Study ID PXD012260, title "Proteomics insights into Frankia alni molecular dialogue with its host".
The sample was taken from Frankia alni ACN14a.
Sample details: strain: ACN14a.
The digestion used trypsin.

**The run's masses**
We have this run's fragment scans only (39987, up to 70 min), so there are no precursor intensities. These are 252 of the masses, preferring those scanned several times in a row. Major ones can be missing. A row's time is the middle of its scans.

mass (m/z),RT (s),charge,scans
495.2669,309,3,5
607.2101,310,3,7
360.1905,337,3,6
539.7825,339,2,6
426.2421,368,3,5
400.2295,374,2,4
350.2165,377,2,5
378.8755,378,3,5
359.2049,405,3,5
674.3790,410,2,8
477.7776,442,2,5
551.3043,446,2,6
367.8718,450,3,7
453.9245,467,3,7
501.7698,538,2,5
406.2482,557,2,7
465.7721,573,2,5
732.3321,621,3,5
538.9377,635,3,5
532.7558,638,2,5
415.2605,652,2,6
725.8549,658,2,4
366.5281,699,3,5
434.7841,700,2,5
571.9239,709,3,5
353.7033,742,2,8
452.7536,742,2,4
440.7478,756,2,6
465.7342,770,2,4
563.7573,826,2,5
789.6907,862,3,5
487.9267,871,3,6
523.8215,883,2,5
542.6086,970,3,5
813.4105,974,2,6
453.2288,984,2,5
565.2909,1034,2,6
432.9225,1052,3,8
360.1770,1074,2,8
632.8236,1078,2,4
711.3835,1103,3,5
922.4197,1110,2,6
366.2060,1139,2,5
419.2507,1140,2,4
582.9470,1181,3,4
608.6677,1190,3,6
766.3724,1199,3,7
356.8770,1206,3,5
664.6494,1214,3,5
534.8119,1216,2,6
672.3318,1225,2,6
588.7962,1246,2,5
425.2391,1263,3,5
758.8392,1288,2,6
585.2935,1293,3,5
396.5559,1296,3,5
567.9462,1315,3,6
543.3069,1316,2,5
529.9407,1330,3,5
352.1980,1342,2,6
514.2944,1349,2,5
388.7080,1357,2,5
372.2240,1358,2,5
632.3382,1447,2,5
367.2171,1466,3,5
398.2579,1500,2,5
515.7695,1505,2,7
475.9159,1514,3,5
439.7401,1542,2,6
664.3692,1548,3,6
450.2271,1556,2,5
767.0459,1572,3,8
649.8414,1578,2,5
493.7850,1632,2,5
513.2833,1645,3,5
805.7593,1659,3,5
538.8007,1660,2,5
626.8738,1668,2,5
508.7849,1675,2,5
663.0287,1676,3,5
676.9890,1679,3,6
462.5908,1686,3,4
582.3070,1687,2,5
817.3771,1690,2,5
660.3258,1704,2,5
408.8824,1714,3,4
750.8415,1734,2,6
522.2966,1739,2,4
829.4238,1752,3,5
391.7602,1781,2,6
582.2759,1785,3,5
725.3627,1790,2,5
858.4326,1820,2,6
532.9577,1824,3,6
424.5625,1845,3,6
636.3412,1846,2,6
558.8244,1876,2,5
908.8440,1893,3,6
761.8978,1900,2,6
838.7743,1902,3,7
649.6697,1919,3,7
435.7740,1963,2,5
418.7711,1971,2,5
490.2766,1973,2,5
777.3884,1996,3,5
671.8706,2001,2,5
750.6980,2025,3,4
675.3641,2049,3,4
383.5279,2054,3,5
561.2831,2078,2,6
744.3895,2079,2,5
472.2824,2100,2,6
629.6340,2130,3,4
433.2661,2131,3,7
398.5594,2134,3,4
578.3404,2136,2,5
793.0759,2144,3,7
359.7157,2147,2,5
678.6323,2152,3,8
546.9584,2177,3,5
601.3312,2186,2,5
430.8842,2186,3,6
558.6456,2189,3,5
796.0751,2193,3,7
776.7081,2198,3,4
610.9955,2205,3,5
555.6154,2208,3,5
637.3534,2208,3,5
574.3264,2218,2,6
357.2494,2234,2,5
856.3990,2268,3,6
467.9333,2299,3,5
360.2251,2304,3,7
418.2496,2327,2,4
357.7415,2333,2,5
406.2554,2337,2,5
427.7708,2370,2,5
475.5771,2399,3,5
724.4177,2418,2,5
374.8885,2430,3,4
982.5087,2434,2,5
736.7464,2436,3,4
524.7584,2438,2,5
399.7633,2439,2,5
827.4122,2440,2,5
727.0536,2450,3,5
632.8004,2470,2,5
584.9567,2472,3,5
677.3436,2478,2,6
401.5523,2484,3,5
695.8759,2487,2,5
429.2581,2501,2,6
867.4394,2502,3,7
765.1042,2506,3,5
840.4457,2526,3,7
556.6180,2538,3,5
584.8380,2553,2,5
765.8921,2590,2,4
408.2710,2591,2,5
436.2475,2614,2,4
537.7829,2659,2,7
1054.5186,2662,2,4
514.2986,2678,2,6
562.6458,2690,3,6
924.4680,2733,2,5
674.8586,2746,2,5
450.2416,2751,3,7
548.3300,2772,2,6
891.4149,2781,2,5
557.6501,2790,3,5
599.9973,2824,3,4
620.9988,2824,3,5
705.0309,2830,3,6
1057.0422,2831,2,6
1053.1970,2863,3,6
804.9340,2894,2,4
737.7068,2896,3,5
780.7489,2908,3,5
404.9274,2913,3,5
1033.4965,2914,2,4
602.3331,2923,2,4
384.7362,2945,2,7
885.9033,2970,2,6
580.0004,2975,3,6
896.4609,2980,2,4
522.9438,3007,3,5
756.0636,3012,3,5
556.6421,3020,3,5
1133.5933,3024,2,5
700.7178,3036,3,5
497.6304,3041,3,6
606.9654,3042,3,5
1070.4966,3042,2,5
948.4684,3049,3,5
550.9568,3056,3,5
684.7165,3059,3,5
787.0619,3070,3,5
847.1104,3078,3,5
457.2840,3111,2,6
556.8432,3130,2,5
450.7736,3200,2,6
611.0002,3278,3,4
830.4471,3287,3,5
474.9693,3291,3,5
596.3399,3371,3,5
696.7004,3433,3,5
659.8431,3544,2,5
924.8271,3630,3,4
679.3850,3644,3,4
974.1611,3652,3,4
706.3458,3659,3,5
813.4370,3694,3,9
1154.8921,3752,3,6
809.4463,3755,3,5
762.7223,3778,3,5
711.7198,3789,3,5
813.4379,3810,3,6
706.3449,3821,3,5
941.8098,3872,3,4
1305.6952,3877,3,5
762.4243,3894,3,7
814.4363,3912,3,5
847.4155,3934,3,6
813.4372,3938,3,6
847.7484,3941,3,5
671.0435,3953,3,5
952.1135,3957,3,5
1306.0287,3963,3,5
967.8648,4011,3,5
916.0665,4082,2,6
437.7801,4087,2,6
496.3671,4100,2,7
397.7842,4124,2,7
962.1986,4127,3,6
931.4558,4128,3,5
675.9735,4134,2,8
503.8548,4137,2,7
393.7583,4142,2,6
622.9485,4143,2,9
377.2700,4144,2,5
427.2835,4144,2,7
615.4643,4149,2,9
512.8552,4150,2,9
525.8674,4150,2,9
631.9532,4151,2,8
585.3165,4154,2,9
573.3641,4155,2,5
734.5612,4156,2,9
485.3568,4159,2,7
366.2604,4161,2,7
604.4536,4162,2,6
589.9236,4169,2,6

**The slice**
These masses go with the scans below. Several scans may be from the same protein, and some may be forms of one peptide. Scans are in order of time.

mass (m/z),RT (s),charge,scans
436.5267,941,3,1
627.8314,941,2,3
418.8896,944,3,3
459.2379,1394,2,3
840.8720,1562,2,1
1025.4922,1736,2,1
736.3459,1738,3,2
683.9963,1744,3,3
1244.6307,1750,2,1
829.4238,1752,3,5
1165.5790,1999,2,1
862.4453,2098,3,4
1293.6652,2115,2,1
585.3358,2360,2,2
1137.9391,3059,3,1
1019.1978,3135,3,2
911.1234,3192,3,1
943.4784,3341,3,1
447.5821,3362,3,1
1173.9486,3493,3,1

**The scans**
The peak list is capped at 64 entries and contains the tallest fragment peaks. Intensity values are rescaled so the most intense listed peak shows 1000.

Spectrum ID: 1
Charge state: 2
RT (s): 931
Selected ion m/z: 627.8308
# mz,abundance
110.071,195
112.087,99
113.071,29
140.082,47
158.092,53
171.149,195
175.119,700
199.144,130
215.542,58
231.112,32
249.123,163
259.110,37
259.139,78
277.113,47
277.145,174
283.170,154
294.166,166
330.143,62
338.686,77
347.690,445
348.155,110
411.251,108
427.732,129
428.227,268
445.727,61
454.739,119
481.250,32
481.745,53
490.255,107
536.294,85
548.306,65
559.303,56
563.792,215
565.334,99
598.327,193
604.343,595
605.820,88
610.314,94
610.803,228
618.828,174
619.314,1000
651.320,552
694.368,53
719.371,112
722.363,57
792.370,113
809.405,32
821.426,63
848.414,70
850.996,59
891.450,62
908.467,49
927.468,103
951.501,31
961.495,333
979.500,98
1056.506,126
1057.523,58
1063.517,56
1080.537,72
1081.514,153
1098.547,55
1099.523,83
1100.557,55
Proposed sequence: HRLEDAVSATR
Estimated probability: 99%
Alternatives: none in contention
Source protein: Chaperonin GroEL 1 (groEL1, Q0RRL9)
Peak labels: 110.071 -> immonium H, 112.087 -> immonium R-NH3, 158.092 -> y1-NH3, 175.119 -> y1, 259.139 -> y2-NH3, 277.145 -> b2-NH3, 294.166 -> b2, 445.727 -> b8-H2O^2, 454.739 -> b8^2, 481.250 -> y9^2, 481.745 -> b9-NH3^2, 490.255 -> b9^2, 536.294 -> b4, 559.303 -> y10^2, 604.343 -> y6, 618.828 -> precursor-H2O^2, 619.314 -> precursor-NH3^2, 651.320 -> b5, 694.368 -> a6, 719.371 -> y7, 722.363 -> b6, 821.426 -> b7, 848.414 -> y8, 908.467 -> b8, 951.501 -> a9, 961.495 -> y9, 979.500 -> b9, 1063.517 -> b10-NH3, 1080.537 -> b10, 1100.557 -> y10-NH3
Probably mixed in: EFAVDEHPRR, 2+, precursor 628.31. Ions: 348.155 -> b3, 565.334 -> y4, 809.405 -> y6, 1081.514 -> b9

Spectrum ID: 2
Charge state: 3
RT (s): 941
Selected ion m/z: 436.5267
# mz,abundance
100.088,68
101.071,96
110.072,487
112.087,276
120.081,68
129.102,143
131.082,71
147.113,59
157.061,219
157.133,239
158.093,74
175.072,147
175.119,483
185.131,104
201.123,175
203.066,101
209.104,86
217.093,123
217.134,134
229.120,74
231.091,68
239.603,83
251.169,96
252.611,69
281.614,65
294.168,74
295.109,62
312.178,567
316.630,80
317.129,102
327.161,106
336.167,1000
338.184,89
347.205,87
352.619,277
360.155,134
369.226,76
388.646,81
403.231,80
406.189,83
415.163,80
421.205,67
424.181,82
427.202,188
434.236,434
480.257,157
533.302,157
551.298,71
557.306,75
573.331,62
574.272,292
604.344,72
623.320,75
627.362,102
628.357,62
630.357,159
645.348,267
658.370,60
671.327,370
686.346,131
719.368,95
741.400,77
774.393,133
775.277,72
Against scan 1, the neutral mass is about 52.91 Da heavier. The peaks in common include scan 1's b2, y1, y6 and y7. Moved by the same mass: scan 1's b6 to 775.277.
Proposed sequence: HRLEDAVSATR plus an iron(III) ion in place of three protons (+52.911 Da), site not determined
Estimated probability: 90%
Alternatives: none in contention
Source protein: Chaperonin GroEL 1 (groEL1, Q0RRL9)
Peak labels: 110.072 -> immonium H, 112.087 -> immonium R-NH3, 158.093 -> y1-NH3, 175.119 -> y1, 294.168 -> b2, 295.109 -> b4^2, 347.205 -> y3, 352.619 -> b5^2, 434.236 -> y4, 533.302 -> y5, 604.344 -> y6, 719.368 -> y7, 775.277 -> b6

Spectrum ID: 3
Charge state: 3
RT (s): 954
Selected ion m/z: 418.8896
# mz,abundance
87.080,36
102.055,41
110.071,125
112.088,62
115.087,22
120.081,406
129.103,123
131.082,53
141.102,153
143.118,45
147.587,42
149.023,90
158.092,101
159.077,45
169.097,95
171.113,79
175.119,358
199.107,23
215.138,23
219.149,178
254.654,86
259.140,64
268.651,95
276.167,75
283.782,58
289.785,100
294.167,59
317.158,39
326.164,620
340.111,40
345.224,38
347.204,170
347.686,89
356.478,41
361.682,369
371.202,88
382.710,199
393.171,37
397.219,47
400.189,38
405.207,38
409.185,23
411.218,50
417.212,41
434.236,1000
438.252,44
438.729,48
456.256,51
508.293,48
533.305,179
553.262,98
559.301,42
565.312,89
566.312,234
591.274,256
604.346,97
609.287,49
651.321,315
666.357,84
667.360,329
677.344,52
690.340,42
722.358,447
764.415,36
The same neutral mass as scan 1, at another charge and at about the same time. Recurring here: that scan's b2, b5, b6, y1, y6 and y10^2.
Proposed sequence: HRLEDAVSATR
Estimated probability: 99%
Alternatives: none in contention
Source protein: Chaperonin GroEL 1 (groEL1, Q0RRL9)
Peak labels: 102.055 -> immonium E, 110.071 -> immonium H, 112.088 -> immonium R-NH3, 131.082 -> int SA-CO, 143.118 -> int AV-CO, 147.587 -> b2^2, 158.092 -> y1-NH3, 159.077 -> int SA, 171.113 -> int AV, 175.119 -> y1, 259.140 -> y2-NH3, 268.651 -> b4^2, 276.167 -> y2, 294.167 -> b2, 317.158 -> b5-H2O^2, 326.164 -> b5^2, 347.204 -> y3, 361.682 -> b6^2, 411.218 -> b7^2, 417.212 -> y4-NH3, 434.236 -> y4, 533.305 -> y5, 559.301 -> y10^2, 604.346 -> y6, 651.321 -> b5, 722.358 -> b6

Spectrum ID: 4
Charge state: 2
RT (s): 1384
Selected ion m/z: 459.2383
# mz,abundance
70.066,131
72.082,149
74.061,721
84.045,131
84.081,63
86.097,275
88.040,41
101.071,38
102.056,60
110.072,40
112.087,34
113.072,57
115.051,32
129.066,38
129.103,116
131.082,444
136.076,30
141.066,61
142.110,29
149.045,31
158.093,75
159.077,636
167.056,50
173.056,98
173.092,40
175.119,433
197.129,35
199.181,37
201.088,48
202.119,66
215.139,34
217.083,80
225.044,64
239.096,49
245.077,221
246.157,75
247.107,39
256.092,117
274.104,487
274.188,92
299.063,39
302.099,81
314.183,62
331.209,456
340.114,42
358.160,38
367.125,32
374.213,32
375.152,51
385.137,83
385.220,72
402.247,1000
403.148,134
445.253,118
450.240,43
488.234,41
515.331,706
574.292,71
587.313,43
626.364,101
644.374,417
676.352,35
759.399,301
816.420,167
Proposed sequence: TGDELAGVR
Estimated probability: 99%
Alternatives: none in contention
Source protein: Chaperonin GroEL 1 (groEL1, Q0RRL9)
Peak labels: 72.082 -> immonium V, 74.061 -> a1, 84.045 -> immonium E-H2O, 86.097 -> immonium L/I, 88.040 -> immonium D, 101.071 -> int AG-CO, 102.056 -> immonium E, 112.087 -> immonium R-NH3, 129.066 -> int AG, 131.082 -> a2, 141.066 -> b2-H2O, 158.093 -> y1-NH3, 159.077 -> b2, 173.056 -> int GD, 175.119 -> y1, 217.083 -> int DE-CO, 245.077 -> int DE, 256.092 -> b3-H2O, 274.104 -> b3, 274.188 -> y2, 302.099 -> int GDE, 314.183 -> y3-NH3, 331.209 -> y3, 358.160 -> int DEL, 375.152 -> a4, 385.137 -> b4-H2O, 385.220 -> y4-NH3, 402.247 -> y4, 403.148 -> b4, 515.331 -> y5, 626.364 -> y6-H2O, 644.374 -> y6, 759.399 -> y7, 816.420 -> y8

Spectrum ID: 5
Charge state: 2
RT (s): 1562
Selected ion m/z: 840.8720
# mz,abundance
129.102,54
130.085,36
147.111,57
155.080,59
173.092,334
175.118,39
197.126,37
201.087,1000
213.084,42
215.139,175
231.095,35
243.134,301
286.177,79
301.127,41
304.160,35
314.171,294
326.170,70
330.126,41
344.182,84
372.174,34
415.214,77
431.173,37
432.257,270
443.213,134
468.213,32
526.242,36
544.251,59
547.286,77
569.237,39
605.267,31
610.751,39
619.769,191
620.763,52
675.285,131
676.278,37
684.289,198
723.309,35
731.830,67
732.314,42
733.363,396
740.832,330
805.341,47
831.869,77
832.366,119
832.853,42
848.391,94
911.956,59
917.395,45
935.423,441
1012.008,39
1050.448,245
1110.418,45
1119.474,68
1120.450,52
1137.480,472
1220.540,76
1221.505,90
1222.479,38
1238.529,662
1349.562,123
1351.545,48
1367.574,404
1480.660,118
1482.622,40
Proposed sequence: AEIETSDSDWDREK
Estimated probability: 99%
Alternatives: none in contention
Source protein: Chaperonin GroEL 1 (groEL1, Q0RRL9)
Peak labels: 129.102 -> y1-H2O, 130.085 -> y1-NH3, 147.111 -> y1, 173.092 -> a2, 201.087 -> b2, 215.139 -> int EI-CO, 243.134 -> int EI, 286.177 -> a3, 314.171 -> b3, 326.170 -> int IET-H2O, 344.182 -> int IET, 372.174 -> int EIE, 432.257 -> y3, 443.213 -> b4, 468.213 -> y7^2, 547.286 -> y4, 619.769 -> y10^2, 675.285 -> y11-H2O^2, 684.289 -> y11^2, 731.830 -> y12-H2O^2, 732.314 -> y12-NH3^2, 733.363 -> y5, 740.832 -> y12^2, 831.869 -> precursor-H2O^2, 832.366 -> precursor-NH3^2, 848.391 -> y6, 935.423 -> y7, 1050.448 -> y8, 1119.474 -> y9-H2O, 1120.450 -> y9-NH3, 1137.480 -> y9, 1221.505 -> y10-NH3, 1238.529 -> y10, 1349.562 -> y11-H2O, 1367.574 -> y11, 1480.660 -> y12

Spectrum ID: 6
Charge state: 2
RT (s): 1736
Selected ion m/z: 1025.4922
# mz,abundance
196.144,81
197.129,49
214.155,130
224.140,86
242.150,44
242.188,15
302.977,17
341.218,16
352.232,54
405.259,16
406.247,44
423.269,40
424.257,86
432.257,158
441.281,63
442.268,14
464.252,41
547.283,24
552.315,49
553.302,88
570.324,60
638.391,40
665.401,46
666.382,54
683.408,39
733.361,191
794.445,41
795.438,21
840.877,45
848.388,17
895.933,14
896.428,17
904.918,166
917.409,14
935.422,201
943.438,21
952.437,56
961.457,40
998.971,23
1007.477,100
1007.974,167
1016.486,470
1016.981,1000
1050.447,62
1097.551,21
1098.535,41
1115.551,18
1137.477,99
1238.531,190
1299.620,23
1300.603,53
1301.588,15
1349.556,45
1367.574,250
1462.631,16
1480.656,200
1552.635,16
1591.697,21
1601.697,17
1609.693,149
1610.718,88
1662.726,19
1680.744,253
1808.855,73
Relative to scan 5, the neutral mass is about 369.24 Da heavier. The peaks in common include scan 5's y5, y6, y7, y8, y9, y10, y11 and y12. Shifted by that mass: scan 5's b2 to 570.324 (b5 here), b3 to 683.408 (b6 here).
Proposed sequence: QLKAEIETSDSDWDREK
Estimated probability: 99%
Alternatives: none in contention
Source protein: Chaperonin GroEL 1 (groEL1, Q0RRL9)
Peak labels: 214.155 -> a2, 224.140 -> b2-H2O, 242.150 -> b2, 242.188 -> int LK, 352.232 -> b3-H2O, 423.269 -> b4-H2O, 424.257 -> b4-NH3, 432.257 -> y3, 441.281 -> b4, 442.268 -> int LKAE, 547.283 -> y4, 552.315 -> b5-H2O, 553.302 -> b5-NH3, 570.324 -> b5, 665.401 -> b6-H2O, 666.382 -> b6-NH3, 683.408 -> b6, 733.361 -> y5, 794.445 -> b7-H2O, 840.877 -> y14^2, 848.388 -> y6, 904.918 -> y15^2, 917.409 -> y7-H2O, 935.422 -> y7, 943.438 -> b16-H2O^2, 952.437 -> b16^2, 961.457 -> y16^2, 1016.486 -> precursor-H2O^2, 1016.981 -> precursor-NH3^2, 1050.447 -> y8, 1097.551 -> b10-H2O, 1098.535 -> b10-NH3, 1115.551 -> b10, 1137.477 -> y9, 1238.531 -> y10, 1299.620 -> b12-H2O, 1300.603 -> b12-NH3, 1349.556 -> y11-H2O, 1367.574 -> y11, 1462.631 -> y12-H2O, 1480.656 -> y12, 1591.697 -> y13-H2O, 1601.697 -> b14-NH3, 1609.693 -> y13, 1662.726 -> y14-H2O, 1680.744 -> y14

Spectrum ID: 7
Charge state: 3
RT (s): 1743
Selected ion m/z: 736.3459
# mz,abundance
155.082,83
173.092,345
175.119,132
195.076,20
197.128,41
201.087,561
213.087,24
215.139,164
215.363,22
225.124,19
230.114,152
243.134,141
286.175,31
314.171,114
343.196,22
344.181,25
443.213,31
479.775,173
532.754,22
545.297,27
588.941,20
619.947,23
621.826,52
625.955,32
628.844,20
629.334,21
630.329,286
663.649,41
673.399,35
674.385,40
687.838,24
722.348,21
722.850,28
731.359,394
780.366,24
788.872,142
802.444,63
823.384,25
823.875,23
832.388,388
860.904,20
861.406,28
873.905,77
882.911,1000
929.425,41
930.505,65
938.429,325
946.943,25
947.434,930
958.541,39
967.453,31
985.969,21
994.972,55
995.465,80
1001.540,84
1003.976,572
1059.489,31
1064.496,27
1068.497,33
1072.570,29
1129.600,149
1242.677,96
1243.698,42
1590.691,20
Relative to scan 5, this peptide measures about 526.29 Da heavier. Shared peaks include that scan's b2, b3 and b4. Shifted by that mass, divided by the ion's charge: scan 5's y1 to 673.399 (y5 here), y3 to 958.541 (y7 here), y7^2 to 731.359 (y11^2 here), y10^2 to 882.911 (y14^2 here), y11^2 to 947.434 (y15^2 here).
Proposed sequence: AEIETSDSDWDREKLQER
Estimated probability: 99%
Alternatives: none in contention
Source protein: Chaperonin GroEL 1 (groEL1, Q0RRL9)
Peak labels: 173.092 -> a2, 175.119 -> y1, 201.087 -> b2, 215.139 -> int EI-CO, 225.124 -> int EI-H2O, 243.134 -> int EI, 286.175 -> a3, 314.171 -> b3, 344.181 -> int IET, 443.213 -> b4, 479.775 -> y7^2, 630.329 -> y9^2, 673.399 -> y5, 687.838 -> y10^2, 722.348 -> y11-H2O^2, 722.850 -> y11-NH3^2, 731.359 -> y11^2, 780.366 -> y12-NH3^2, 788.872 -> y12^2, 802.444 -> y6, 823.384 -> y13-H2O^2, 823.875 -> y13-NH3^2, 832.388 -> y13^2, 873.905 -> y14-H2O^2, 882.911 -> y14^2, 938.429 -> y15-H2O^2, 947.434 -> y15^2, 958.541 -> y7, 994.972 -> y16-H2O^2, 995.465 -> y16-NH3^2, 1003.976 -> y16^2, 1059.489 -> y17-H2O^2, 1068.497 -> y17^2

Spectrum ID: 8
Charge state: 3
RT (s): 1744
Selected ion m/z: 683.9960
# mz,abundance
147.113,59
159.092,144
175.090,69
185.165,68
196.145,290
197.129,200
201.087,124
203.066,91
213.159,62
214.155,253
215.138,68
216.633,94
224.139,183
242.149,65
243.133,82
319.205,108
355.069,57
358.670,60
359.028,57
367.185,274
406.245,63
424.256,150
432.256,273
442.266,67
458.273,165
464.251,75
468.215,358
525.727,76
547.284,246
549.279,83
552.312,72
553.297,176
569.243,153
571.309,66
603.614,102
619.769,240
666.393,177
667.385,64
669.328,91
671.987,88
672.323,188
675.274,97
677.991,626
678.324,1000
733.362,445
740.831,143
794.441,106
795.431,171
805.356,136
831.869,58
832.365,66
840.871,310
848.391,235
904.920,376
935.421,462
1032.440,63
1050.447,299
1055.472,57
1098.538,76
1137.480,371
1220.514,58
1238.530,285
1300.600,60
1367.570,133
Same neutral mass as scan 6, at another charge and at about the same time. Shared peaks include that scan's y6, y7, y8, y9, y10, y11, y14^2 and y15^2.
Proposed sequence: QLKAEIETSDSDWDREK
Estimated probability: 99%
Alternatives: none in contention
Source protein: Chaperonin GroEL 1 (groEL1, Q0RRL9)
Peak labels: 147.113 -> y1, 159.092 -> immonium W, 201.087 -> int AE, 203.066 -> int SD, 214.155 -> a2, 215.138 -> int EI-CO, 216.633 -> y3^2, 224.139 -> b2-H2O, 242.149 -> b2, 243.133 -> int EI, 358.670 -> y5-NH3^2, 367.185 -> y5^2, 424.256 -> b4-NH3, 432.256 -> y3, 442.266 -> int LKAE, 468.215 -> y7^2, 525.727 -> y8^2, 547.284 -> y4, 549.279 -> b10-H2O^2, 552.312 -> b5-H2O, 553.297 -> b5-NH3, 569.243 -> y9^2, 603.614 -> y15^3, 619.769 -> y10^2, 677.991 -> precursor-H2O^3, 678.324 -> precursor-NH3^3, 733.362 -> y5, 740.831 -> y12^2, 794.441 -> b7-H2O, 795.431 -> b7-NH3, 805.356 -> y13^2, 831.869 -> y14-H2O^2, 832.365 -> y14-NH3^2, 840.871 -> y14^2, 848.391 -> y6, 904.920 -> y15^2, 935.421 -> y7, 1032.440 -> y8-H2O, 1050.447 -> y8, 1098.538 -> b10-NH3, 1137.480 -> y9, 1220.514 -> y10-H2O, 1238.530 -> y10, 1300.600 -> b12-NH3, 1367.570 -> y11

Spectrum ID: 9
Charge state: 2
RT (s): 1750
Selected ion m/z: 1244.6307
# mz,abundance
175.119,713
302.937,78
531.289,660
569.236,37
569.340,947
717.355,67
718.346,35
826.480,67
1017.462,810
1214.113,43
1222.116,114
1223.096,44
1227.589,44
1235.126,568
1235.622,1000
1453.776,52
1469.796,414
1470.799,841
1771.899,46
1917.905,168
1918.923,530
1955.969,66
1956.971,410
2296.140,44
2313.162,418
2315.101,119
Proposed sequence: RVVVDKENTTIVDGGGEADAVADR picked at isotope +2
Estimated probability: 90%
Alternatives: none in contention
Source protein: Chaperonin GroEL 1 (groEL1, Q0RRL9)
Peak labels: 175.119 -> y1, 531.289 -> y5, 569.340 -> b5, 717.355 -> y7, 826.480 -> b7, 1017.462 -> y11, 1235.126 -> precursor-NH3^2, 1235.622 -> precursor-NH3^2 iso1, 1469.796 -> b13, 1470.799 -> b13 iso1, 1917.905 -> y19, 1918.923 -> y19 iso1, 1955.969 -> b19, 1956.971 -> b19 iso1

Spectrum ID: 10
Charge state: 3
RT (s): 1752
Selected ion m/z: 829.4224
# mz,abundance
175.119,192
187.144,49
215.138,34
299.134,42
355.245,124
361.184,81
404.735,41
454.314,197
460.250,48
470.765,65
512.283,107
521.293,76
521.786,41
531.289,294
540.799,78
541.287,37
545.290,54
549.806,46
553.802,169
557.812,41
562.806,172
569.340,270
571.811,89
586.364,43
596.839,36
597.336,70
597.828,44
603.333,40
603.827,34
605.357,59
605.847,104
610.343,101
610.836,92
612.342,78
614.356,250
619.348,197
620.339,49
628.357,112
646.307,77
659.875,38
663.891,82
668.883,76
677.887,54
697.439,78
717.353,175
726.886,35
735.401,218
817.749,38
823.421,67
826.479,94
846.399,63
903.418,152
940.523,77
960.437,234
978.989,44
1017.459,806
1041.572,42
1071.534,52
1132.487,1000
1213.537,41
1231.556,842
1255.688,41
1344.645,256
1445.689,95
Proposed sequence: RVVVDKENTTIVDGGGEADAVADR
Estimated probability: 99%
Alternatives: none in contention
Source protein: Chaperonin GroEL 1 (groEL1, Q0RRL9)
Peak labels: 175.119 -> y1, 187.144 -> int TI-CO, 215.138 -> int TI, 355.245 -> b3, 361.184 -> y3, 404.735 -> b7-H2O^2, 454.314 -> b4, 460.250 -> y4, 470.765 -> b8^2, 512.283 -> b9-H2O^2, 521.293 -> b9^2, 531.289 -> y5, 562.806 -> b10-H2O^2, 569.340 -> b5, 571.811 -> b10^2, 619.348 -> b11-H2O^2, 628.357 -> b11^2, 668.883 -> b12-H2O^2, 677.887 -> b12^2, 697.439 -> b6, 717.353 -> y7, 726.886 -> b13-NH3^2, 735.401 -> b13^2, 823.421 -> precursor-H2O^3, 826.479 -> b7, 846.399 -> y8, 903.418 -> y9, 940.523 -> b8, 960.437 -> y10, 1017.459 -> y11, 1041.572 -> b9, 1132.487 -> y12, 1213.537 -> y13-H2O, 1231.556 -> y13, 1344.645 -> y14, 1445.689 -> y15

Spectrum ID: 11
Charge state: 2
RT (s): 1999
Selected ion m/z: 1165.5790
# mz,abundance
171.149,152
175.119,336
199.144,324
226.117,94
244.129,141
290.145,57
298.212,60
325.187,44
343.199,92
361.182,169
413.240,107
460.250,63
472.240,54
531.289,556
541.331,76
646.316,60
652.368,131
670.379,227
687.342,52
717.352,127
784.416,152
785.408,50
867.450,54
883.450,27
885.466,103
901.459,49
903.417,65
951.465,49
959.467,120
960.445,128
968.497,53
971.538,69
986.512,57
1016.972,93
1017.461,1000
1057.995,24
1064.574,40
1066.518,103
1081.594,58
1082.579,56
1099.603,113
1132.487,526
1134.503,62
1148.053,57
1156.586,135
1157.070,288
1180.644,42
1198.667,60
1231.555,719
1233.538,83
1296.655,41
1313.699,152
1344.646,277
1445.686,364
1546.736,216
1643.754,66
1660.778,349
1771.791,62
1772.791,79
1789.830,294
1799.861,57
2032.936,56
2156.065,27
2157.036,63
Against scan 10, the neutral mass is about 156.10 Da lighter. Recurring here: that scan's y7, y9, y10, y11, y12, y13, y14 and y15. Shifted by that mass: scan 10's b3 to 199.144 (b2 here), b4 to 298.212 (b3 here), b5 to 413.240 (b4 here), b6 to 541.331 (b5 here), b7 to 670.379 (b6 here).
Proposed sequence: VVVDKENTTIVDGGGEADAVADR
Estimated probability: 99%
Alternatives: none in contention
Source protein: Chaperonin GroEL 1 (groEL1, Q0RRL9)
Peak labels: 171.149 -> a2, 175.119 -> y1, 199.144 -> b2, 244.129 -> int DK, 290.145 -> y2, 298.212 -> b3, 343.199 -> int VDK, 361.182 -> y3, 413.240 -> b4, 460.250 -> y4, 472.240 -> int VDKE, 531.289 -> y5, 541.331 -> b5, 646.316 -> y6, 652.368 -> b6-H2O, 670.379 -> b6, 717.352 -> y7, 784.416 -> b7, 867.450 -> b8-H2O, 885.466 -> b8, 903.417 -> y9, 959.467 -> y19^2, 960.445 -> y10, 968.497 -> b9-H2O, 986.512 -> b9, 1016.972 -> y20^2, 1017.461 -> y11, 1057.995 -> y21-NH3^2, 1066.518 -> y21^2, 1081.594 -> b10-H2O, 1082.579 -> b10-NH3, 1099.603 -> b10, 1132.487 -> y12, 1156.586 -> precursor-H2O^2, 1157.070 -> precursor-NH3^2, 1180.644 -> b11-H2O, 1198.667 -> b11, 1231.555 -> y13, 1296.655 -> b12-NH3, 1313.699 -> b12, 1344.646 -> y14, 1445.686 -> y15, 1546.736 -> y16, 1643.754 -> y17-NH3, 1660.778 -> y17, 1771.791 -> y18-H2O, 1772.791 -> y18-NH3, 1789.830 -> y18, 1799.861 -> b18, 2032.936 -> y20, 2156.065 -> b22

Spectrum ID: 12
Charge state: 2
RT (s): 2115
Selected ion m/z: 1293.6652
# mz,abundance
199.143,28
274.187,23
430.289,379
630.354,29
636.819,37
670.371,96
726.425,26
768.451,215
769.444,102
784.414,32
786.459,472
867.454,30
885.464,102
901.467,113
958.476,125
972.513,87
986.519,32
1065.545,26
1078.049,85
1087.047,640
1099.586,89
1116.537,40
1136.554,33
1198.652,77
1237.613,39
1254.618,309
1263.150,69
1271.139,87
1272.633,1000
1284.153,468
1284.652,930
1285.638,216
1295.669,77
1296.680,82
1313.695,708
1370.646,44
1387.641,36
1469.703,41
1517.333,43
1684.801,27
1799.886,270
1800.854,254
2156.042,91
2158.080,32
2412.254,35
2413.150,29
Proposed sequence: VVVDKENTTIVDGGGEADAVADRVR picked at isotope +1
Estimated probability: 99%
Alternatives: none in contention
Source protein: Chaperonin GroEL 1 (groEL1, Q0RRL9)
Peak labels: 199.143 -> b2, 274.187 -> y2, 430.289 -> y3, 636.819 -> y13^2, 670.371 -> b6, 768.451 -> y7-H2O, 769.444 -> y7-NH3, 784.414 -> b7, 786.459 -> y7, 867.454 -> b8-H2O, 885.464 -> b8, 901.467 -> y8, 958.476 -> y19^2, 972.513 -> y9, 986.519 -> b9, 1078.049 -> y21-H2O^2, 1087.047 -> y21^2, 1099.586 -> b10, 1198.652 -> b11, 1254.618 -> y13-H2O, 1272.633 -> y13, 1284.153 -> precursor-H2O^2, 1284.652 -> precursor-NH3^2, 1295.669 -> b12-H2O, 1296.680 -> b12-NH3, 1313.695 -> b12, 1370.646 -> y14-NH3, 1387.641 -> y14, 1469.703 -> y15-NH3, 1799.886 -> b18, 2156.042 -> b22

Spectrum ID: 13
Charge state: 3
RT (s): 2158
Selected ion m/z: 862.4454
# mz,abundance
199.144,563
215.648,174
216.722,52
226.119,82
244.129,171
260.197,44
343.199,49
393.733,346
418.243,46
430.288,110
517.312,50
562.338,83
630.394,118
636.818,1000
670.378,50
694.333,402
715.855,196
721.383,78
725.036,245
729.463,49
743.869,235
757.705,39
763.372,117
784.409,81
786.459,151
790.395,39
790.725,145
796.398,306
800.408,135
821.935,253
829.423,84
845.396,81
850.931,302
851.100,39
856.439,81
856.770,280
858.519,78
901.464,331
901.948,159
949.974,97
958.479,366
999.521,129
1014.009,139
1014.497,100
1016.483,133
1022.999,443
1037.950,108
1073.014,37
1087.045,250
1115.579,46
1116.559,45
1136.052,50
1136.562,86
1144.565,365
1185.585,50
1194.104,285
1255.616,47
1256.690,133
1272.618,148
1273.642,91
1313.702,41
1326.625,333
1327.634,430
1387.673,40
Relative to scan 11, this peptide measures about 255.17 Da heavier. Recurring here: scan 11's b2, b6 and b12. Moved by the same mass, divided by the ion's charge: scan 11's y1 to 430.288 (y3 here), y5 to 786.459 (y7 here), y11 to 1272.618 (y13 here), y12 to 1387.673 (y14 here), y19^2 to 1087.045 (y21^2 here).
Proposed sequence: VVVDKENTTIVDGGGEADAVADRVR
Estimated probability: 99%
Alternatives: none in contention
Source protein: Chaperonin GroEL 1 (groEL1, Q0RRL9)
Peak labels: 199.144 -> b2, 215.648 -> y3^2, 244.129 -> int DK, 343.199 -> int VDK, 393.733 -> y7^2, 430.288 -> y3, 636.818 -> y13^2, 670.378 -> b6, 694.333 -> y14^2, 743.869 -> y15^2, 763.372 -> y22^3, 786.459 -> y7, 796.398 -> y23^3, 800.408 -> y16^2, 829.423 -> y24^3, 850.931 -> y17^2, 856.439 -> precursor-H2O^3, 856.770 -> precursor-NH3^3, 901.464 -> y18^2, 949.974 -> y19-NH3^2, 958.479 -> y19^2, 1014.497 -> y20-NH3^2, 1022.999 -> y20^2, 1087.045 -> y21^2, 1136.052 -> y22-NH3^2, 1136.562 -> y22-NH3^2 iso1, 1144.565 -> y22^2, 1185.585 -> y23-NH3^2, 1194.104 -> y23^2, 1255.616 -> y13-NH3, 1272.618 -> y13, 1313.702 -> b12, 1387.673 -> y14

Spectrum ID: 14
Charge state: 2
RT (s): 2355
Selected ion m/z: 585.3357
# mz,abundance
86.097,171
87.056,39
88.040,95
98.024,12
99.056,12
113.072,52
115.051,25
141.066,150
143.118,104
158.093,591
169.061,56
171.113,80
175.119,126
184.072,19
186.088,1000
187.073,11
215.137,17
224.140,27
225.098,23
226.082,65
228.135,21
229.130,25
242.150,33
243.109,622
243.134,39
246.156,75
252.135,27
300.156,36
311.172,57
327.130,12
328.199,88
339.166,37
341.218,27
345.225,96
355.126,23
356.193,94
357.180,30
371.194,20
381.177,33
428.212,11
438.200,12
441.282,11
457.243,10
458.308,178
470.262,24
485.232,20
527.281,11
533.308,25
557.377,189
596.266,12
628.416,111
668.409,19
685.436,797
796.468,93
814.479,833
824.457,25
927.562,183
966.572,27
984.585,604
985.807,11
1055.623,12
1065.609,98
Proposed sequence: NAGLEGAVIVAR
Estimated probability: 99%
Alternatives: none in contention
Source protein: Chaperonin GroEL 1 (groEL1, Q0RRL9)
Peak labels: 86.097 -> immonium L/I, 87.056 -> a1, 143.118 -> int GL-CO, 158.093 -> a2, 169.061 -> b2-NH3, 171.113 -> int GL, 175.119 -> y1, 186.088 -> b2, 187.073 -> int EG, 215.137 -> int LE-CO, 225.098 -> b3-H2O, 226.082 -> b3-NH3, 228.135 -> int GAV, 229.130 -> y2-NH3, 242.150 -> int AGL, 243.109 -> b3, 243.134 -> int LE, 246.156 -> y2, 300.156 -> int GLE, 328.199 -> y3-NH3, 339.166 -> b4-NH3, 341.218 -> int GAVI, 345.225 -> y3, 356.193 -> b4, 357.180 -> int GLEG, 371.194 -> int AGLE, 441.282 -> y4-NH3, 457.243 -> a5, 458.308 -> y4, 485.232 -> b5, 557.377 -> y5, 596.266 -> b7-NH3, 628.416 -> y6, 668.409 -> y7-NH3, 685.436 -> y7, 796.468 -> y8-H2O, 814.479 -> y8, 927.562 -> y9, 966.572 -> y10-H2O, 984.585 -> y10, 1055.623 -> y11

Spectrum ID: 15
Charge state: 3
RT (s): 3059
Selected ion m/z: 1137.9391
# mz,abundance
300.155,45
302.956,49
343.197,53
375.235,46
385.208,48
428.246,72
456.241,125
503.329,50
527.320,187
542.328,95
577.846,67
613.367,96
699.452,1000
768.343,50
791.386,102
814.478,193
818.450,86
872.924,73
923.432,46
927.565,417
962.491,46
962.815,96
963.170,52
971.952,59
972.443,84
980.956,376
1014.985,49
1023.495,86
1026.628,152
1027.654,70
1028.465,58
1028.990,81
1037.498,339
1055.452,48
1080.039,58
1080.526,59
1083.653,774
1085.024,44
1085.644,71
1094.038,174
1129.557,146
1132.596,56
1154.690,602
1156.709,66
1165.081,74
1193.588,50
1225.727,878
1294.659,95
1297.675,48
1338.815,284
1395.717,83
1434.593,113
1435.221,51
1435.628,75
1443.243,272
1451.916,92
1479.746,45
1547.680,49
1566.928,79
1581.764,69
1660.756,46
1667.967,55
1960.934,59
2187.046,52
Proposed sequence: VKDLAPGHGYNAATGEYTDLIAAGVIDPVKVTR
Estimated probability: 99%
Alternatives: none in contention
Source protein: Chaperonin GroEL 1 (groEL1, Q0RRL9)
Peak labels: 300.155 -> int DLA, 343.197 -> b3, 375.235 -> y3, 385.208 -> int GVID, 503.329 -> y4, 527.320 -> b5, 542.328 -> y10^2, 577.846 -> y11^2, 613.367 -> y12^2, 699.452 -> y6, 791.386 -> b16^2, 814.478 -> y7, 818.450 -> b8, 872.924 -> b17^2, 923.432 -> b18^2, 927.565 -> y8, 971.952 -> b19-H2O^2, 972.443 -> b19-NH3^2, 980.956 -> b19^2, 1026.628 -> y9, 1028.990 -> b20-NH3^2, 1037.498 -> b20^2, 1083.653 -> y10, 1085.024 -> b21-H2O^2, 1094.038 -> b21^2, 1129.557 -> b22^2, 1154.690 -> y11, 1165.081 -> b23^2, 1193.588 -> b24^2, 1225.727 -> y12, 1294.659 -> b13, 1297.675 -> y25^2, 1338.815 -> y13, 1395.717 -> b14, 1443.243 -> y28^2, 1566.928 -> y15, 1581.764 -> b16, 1667.967 -> y16

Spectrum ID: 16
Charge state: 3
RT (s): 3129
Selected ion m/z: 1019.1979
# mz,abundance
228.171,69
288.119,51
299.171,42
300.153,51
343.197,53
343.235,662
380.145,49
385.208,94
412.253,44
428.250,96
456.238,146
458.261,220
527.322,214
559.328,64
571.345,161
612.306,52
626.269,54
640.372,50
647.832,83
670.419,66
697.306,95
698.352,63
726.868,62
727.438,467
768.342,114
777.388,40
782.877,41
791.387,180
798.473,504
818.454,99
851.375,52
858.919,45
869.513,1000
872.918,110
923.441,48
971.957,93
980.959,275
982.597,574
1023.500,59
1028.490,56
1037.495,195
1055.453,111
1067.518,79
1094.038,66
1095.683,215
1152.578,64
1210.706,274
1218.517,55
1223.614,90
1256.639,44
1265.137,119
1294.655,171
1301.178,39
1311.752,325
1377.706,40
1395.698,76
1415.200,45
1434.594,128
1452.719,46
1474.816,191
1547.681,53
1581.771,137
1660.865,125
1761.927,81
Relative to scan 15, this peptide measures about 356.22 Da lighter. Recurring here: that scan's b14, b16, b16^2, b17^2, b18^2, b19^2, b20^2 and b21^2. Shifted by that mass: scan 15's y6 to 343.235 (y3 here), y7 to 458.261 (y4 here), y8 to 571.345 (y5 here), y9 to 670.419 (y6 here), y10 to 727.438 (y7 here).
Proposed sequence: VKDLAPGHGYNAATGEYTDLIAAGVIDPVK
Estimated probability: 99%
Alternatives: none in contention
Source protein: Chaperonin GroEL 1 (groEL1, Q0RRL9)
Peak labels: 228.171 -> b2, 288.119 -> int TGE, 299.171 -> int AAGV, 300.153 -> int DLA, 343.197 -> b3, 343.235 -> y3, 380.145 -> int YTD, 385.208 -> int GVID, 428.250 -> int KDLA, 458.261 -> y4, 527.322 -> b5, 571.345 -> y5, 612.306 -> b12^2, 626.269 -> int PGHGYN, 647.832 -> b13^2, 670.419 -> y6, 698.352 -> b14^2, 726.868 -> b15^2, 727.438 -> y7, 782.877 -> b16-NH3^2, 791.387 -> b16^2, 798.473 -> y8, 818.454 -> b8, 869.513 -> y9, 872.918 -> b17^2, 923.441 -> b18^2, 971.957 -> b19-H2O^2, 980.959 -> b19^2, 982.597 -> y10, 1028.490 -> b20-H2O^2, 1037.495 -> b20^2, 1094.038 -> b21^2, 1095.683 -> y11, 1152.578 -> b11, 1210.706 -> y12, 1223.614 -> b12, 1265.137 -> y25^2, 1294.655 -> b13, 1311.752 -> y13, 1377.706 -> b14-H2O, 1395.698 -> b14, 1452.719 -> b15, 1474.816 -> y14, 1581.771 -> b16, 1660.865 -> y16, 1761.927 -> y17

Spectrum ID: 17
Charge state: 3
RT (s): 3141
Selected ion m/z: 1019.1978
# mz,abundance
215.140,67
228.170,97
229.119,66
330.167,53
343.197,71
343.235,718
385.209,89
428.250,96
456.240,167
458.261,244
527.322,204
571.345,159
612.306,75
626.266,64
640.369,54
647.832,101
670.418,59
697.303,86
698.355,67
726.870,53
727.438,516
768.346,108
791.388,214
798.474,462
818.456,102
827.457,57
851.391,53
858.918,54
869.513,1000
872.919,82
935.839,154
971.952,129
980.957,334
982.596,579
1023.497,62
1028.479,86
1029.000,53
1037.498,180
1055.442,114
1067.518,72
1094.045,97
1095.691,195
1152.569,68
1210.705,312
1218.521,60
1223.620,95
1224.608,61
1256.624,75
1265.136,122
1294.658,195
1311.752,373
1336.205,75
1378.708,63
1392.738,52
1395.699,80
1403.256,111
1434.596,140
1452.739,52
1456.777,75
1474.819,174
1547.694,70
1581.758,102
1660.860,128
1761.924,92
Same precursor as scan 16 and at about the same time. The peaks in common include scan 16's y10, y11, y12, y13, y14, y16, y17 and y25^2.
Proposed sequence: VKDLAPGHGYNAATGEYTDLIAAGVIDPVK
Estimated probability: 99%
Alternatives: none in contention
Source protein: Chaperonin GroEL 1 (groEL1, Q0RRL9)
Peak labels: 228.170 -> b2, 229.119 -> int DL, 330.167 -> int TDL, 343.197 -> b3, 343.235 -> y3, 385.209 -> int GVID, 428.250 -> int KDLA, 458.261 -> y4, 527.322 -> b5, 571.345 -> y5, 612.306 -> b12^2, 626.266 -> int PGHGYN, 647.832 -> b13^2, 670.418 -> y6, 698.355 -> b14^2, 726.870 -> b15^2, 727.438 -> y7, 791.388 -> b16^2, 798.474 -> y8, 818.456 -> b8, 869.513 -> y9, 872.919 -> b17^2, 971.952 -> b19-H2O^2, 980.957 -> b19^2, 982.596 -> y10, 1028.479 -> b20-H2O^2, 1029.000 -> b20-NH3^2, 1037.498 -> b20^2, 1094.045 -> b21^2, 1095.691 -> y11, 1152.569 -> b11, 1210.705 -> y12, 1223.620 -> b12, 1256.624 -> y25-NH3^2, 1265.136 -> y25^2, 1294.658 -> b13, 1311.752 -> y13, 1395.699 -> b14, 1452.739 -> b15, 1474.819 -> y14, 1581.758 -> b16, 1660.860 -> y16, 1761.924 -> y17

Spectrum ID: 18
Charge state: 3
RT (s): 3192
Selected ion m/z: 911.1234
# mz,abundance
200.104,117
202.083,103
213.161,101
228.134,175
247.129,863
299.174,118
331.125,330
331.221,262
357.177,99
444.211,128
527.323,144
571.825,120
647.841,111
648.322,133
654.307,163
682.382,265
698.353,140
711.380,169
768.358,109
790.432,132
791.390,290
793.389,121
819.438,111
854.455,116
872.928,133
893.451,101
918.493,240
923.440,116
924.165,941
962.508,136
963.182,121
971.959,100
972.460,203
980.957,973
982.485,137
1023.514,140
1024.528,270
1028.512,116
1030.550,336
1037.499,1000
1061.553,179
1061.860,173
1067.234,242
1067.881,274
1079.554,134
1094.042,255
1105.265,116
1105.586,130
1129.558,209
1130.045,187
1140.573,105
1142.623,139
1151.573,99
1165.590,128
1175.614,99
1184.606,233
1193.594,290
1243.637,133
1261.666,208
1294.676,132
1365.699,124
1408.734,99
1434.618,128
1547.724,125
Relative to scan 17, the neutral mass is about 324.22 Da lighter. Shared peaks include scan 17's b13, b13^2, b14^2, b16^2, b17^2, b19^2, b20^2 and b21^2. Shifted by that mass: that scan's y5 to 247.129 (y2 here).
Proposed sequence: VKDLAPGHGYNAATGEYTDLIAAGVID
Estimated probability: 90%
Alternatives: none in contention
Source protein: Chaperonin GroEL 1 (groEL1, Q0RRL9)
Peak labels: 200.104 -> int AAG, 213.161 -> int VI, 228.134 -> int AGV, 247.129 -> y2, 299.174 -> int AAGV, 527.323 -> b5, 647.841 -> b13^2, 698.353 -> b14^2, 791.390 -> b16^2, 872.928 -> b17^2, 923.440 -> b18^2, 971.959 -> b19-H2O^2, 972.460 -> b19-NH3^2, 980.957 -> b19^2, 1028.512 -> b20-H2O^2, 1037.499 -> b20^2, 1094.042 -> b21^2, 1129.558 -> b22^2, 1130.045 -> y23-NH3^2, 1184.606 -> b24-H2O^2, 1193.594 -> b24^2, 1294.676 -> b13

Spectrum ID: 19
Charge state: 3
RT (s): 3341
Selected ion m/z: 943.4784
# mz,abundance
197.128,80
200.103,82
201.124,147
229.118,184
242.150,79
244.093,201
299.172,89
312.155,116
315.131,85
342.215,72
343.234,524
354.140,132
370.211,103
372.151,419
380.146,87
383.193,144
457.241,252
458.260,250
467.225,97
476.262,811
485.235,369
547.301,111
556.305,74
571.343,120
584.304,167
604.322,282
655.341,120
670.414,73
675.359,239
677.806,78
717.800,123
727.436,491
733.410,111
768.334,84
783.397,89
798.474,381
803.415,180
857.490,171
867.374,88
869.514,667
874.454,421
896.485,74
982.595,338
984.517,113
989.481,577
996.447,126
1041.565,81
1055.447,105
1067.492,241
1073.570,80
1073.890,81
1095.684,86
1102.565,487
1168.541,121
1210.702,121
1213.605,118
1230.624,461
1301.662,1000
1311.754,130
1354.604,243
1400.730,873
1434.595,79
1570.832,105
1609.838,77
Against scan 17, the neutral mass is about 227.16 Da lighter. Recurring here: that scan's y6, y7, y8, y9, y10, y11, y12 and y13. Shifted by that mass, divided by the ion's charge: scan 17's b12 to 996.447 (b10 here), b13 to 1067.492 (b11 here), b14 to 1168.541 (b12 here), b16 to 1354.604 (b14 here), b16^2 to 677.806 (b14^2 here).
Proposed sequence: DLAPGHGYNAATGEYTDLIAAGVIDPVK
Estimated probability: 99%
Alternatives: none in contention
Source protein: Chaperonin GroEL 1 (groEL1, Q0RRL9)
Peak labels: 200.103 -> int AAG, 201.124 -> a2, 229.118 -> b2, 299.172 -> int AAGV, 312.155 -> int DPV, 343.234 -> y3, 380.146 -> int YTD, 458.260 -> y4, 571.343 -> y5, 670.414 -> y6, 677.806 -> b14^2, 727.436 -> y7, 798.474 -> y8, 867.374 -> b17^2, 869.514 -> y9, 982.595 -> y10, 996.447 -> b10, 1067.492 -> b11, 1095.684 -> y11, 1168.541 -> b12, 1210.702 -> y12, 1311.754 -> y13, 1354.604 -> b14

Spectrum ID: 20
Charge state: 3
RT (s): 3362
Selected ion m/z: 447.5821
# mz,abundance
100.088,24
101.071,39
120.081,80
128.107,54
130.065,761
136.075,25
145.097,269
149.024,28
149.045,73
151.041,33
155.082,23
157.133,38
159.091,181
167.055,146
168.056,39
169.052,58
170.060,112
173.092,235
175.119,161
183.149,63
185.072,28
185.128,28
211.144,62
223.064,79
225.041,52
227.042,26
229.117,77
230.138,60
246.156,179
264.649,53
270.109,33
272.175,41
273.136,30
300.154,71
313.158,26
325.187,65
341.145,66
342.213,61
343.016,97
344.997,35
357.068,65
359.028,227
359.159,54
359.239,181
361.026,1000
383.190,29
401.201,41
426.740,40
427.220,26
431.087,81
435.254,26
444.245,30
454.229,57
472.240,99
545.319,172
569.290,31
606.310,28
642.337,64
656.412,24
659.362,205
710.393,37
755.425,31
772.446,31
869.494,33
Proposed sequence: TALDAPLNWIAR
Estimated probability: 99%
Alternatives: none in contention
Source protein: Chaperonin GroEL 1 (groEL1, Q0RRL9)
Peak labels: 145.097 -> a2, 155.082 -> b2-H2O, 159.091 -> immonium W, 173.092 -> b2, 175.119 -> y1, 246.156 -> y2, 264.649 -> y4-NH3^2, 300.154 -> int ALD, 325.187 -> int PLN, 342.213 -> y3-NH3, 359.239 -> y3, 383.190 -> b4-H2O, 401.201 -> b4, 426.740 -> y7-NH3^2, 435.254 -> y7^2, 444.245 -> a5, 454.229 -> b5-H2O, 472.240 -> b5, 545.319 -> y4, 569.290 -> b6, 642.337 -> y5-NH3, 659.362 -> y5, 755.425 -> y6-NH3, 772.446 -> y6, 869.494 -> y7

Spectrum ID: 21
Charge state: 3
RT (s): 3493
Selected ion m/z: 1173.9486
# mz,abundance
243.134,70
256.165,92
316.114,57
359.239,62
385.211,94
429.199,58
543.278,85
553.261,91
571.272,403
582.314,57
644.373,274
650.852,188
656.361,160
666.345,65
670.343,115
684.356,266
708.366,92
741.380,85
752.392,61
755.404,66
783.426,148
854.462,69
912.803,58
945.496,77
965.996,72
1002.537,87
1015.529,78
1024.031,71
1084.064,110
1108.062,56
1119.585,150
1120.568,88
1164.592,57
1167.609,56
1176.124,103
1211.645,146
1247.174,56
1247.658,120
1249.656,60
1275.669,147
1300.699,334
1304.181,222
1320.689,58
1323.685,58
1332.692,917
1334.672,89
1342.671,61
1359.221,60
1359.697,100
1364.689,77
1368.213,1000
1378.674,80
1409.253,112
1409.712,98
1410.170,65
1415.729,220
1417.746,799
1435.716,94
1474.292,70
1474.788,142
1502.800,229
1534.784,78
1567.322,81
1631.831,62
Proposed sequence: AAIEEGIVAGGGAALAHVTSVLDDGLGRTGDELAGVR picked at isotope +2
Estimated probability: 99%
Alternatives: none in contention
Source protein: Chaperonin GroEL 1 (groEL1, Q0RRL9)
Peak labels: 243.134 -> int IE, 256.165 -> b3, 316.114 -> int EEG, 385.211 -> b4, 429.199 -> int IEEG, 543.278 -> a6, 553.261 -> b6-H2O, 571.272 -> b6, 644.373 -> y6, 650.852 -> y13^2, 656.361 -> a7, 666.345 -> b7-H2O, 684.356 -> b7, 708.366 -> y14^2, 783.426 -> b8, 854.462 -> b9, 965.996 -> y19^2, 1015.529 -> y20^2, 1084.064 -> y21^2, 1119.585 -> y22^2, 1167.609 -> b14, 1176.124 -> y23^2, 1211.645 -> y24^2, 1247.174 -> y25^2, 1275.669 -> y26^2, 1300.699 -> y13, 1304.181 -> y27^2, 1323.685 -> y28-H2O^2, 1332.692 -> y28^2, 1359.221 -> y29-H2O^2, 1359.697 -> y29-NH3^2, 1368.213 -> y29^2, 1415.729 -> y14, 1417.746 -> y30^2, 1474.292 -> y31^2, 1474.788 -> y31^2 iso1, 1502.800 -> y32^2, 1567.322 -> y33^2, 1631.831 -> y34^2

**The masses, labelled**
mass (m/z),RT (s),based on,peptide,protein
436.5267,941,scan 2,"HRLEDAVSATR and an iron(III) ion in place of three protons (+52.911 Da), position not fixed by the fragments",groEL1
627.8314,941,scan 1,HRLEDAVSATR,groEL1
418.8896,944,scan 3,HRLEDAVSATR,groEL1
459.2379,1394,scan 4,TGDELAGVR,groEL1
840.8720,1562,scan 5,AEIETSDSDWDREK,groEL1
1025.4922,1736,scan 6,QLKAEIETSDSDWDREK,groEL1
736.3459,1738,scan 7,AEIETSDSDWDREKLQER,groEL1
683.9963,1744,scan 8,QLKAEIETSDSDWDREK,groEL1
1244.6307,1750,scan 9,RVVVDKENTTIVDGGGEADAVADR picked at isotope +2,groEL1
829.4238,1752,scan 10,RVVVDKENTTIVDGGGEADAVADR,groEL1
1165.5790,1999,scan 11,VVVDKENTTIVDGGGEADAVADR,groEL1
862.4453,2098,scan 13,VVVDKENTTIVDGGGEADAVADRVR,groEL1
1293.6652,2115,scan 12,VVVDKENTTIVDGGGEADAVADRVR picked at isotope +1,groEL1
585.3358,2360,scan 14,NAGLEGAVIVAR,groEL1
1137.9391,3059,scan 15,VKDLAPGHGYNAATGEYTDLIAAGVIDPVKVTR,groEL1
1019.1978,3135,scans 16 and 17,VKDLAPGHGYNAATGEYTDLIAAGVIDPVK,groEL1
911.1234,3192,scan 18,VKDLAPGHGYNAATGEYTDLIAAGVID,groEL1
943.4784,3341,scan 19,DLAPGHGYNAATGEYTDLIAAGVIDPVK,groEL1
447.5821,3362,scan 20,TALDAPLNWIAR,groEL1
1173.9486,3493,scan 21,AAIEEGIVAGGGAALAHVTSVLDDGLGRTGDELAGVR picked at isotope +2,groEL1

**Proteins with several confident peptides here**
- Scans 1, 2, 3, 4, 5, 6, 7, 8, 9, 10, 11, 12, 13, 14, 15, 16, 17, 18, 19, 20 and 21: 15 peptides of Chaperonin GroEL 1 (groEL1, Q0RRL9). These scans cover residues 320-366, 392-439 and 443-499 of its 550 residues.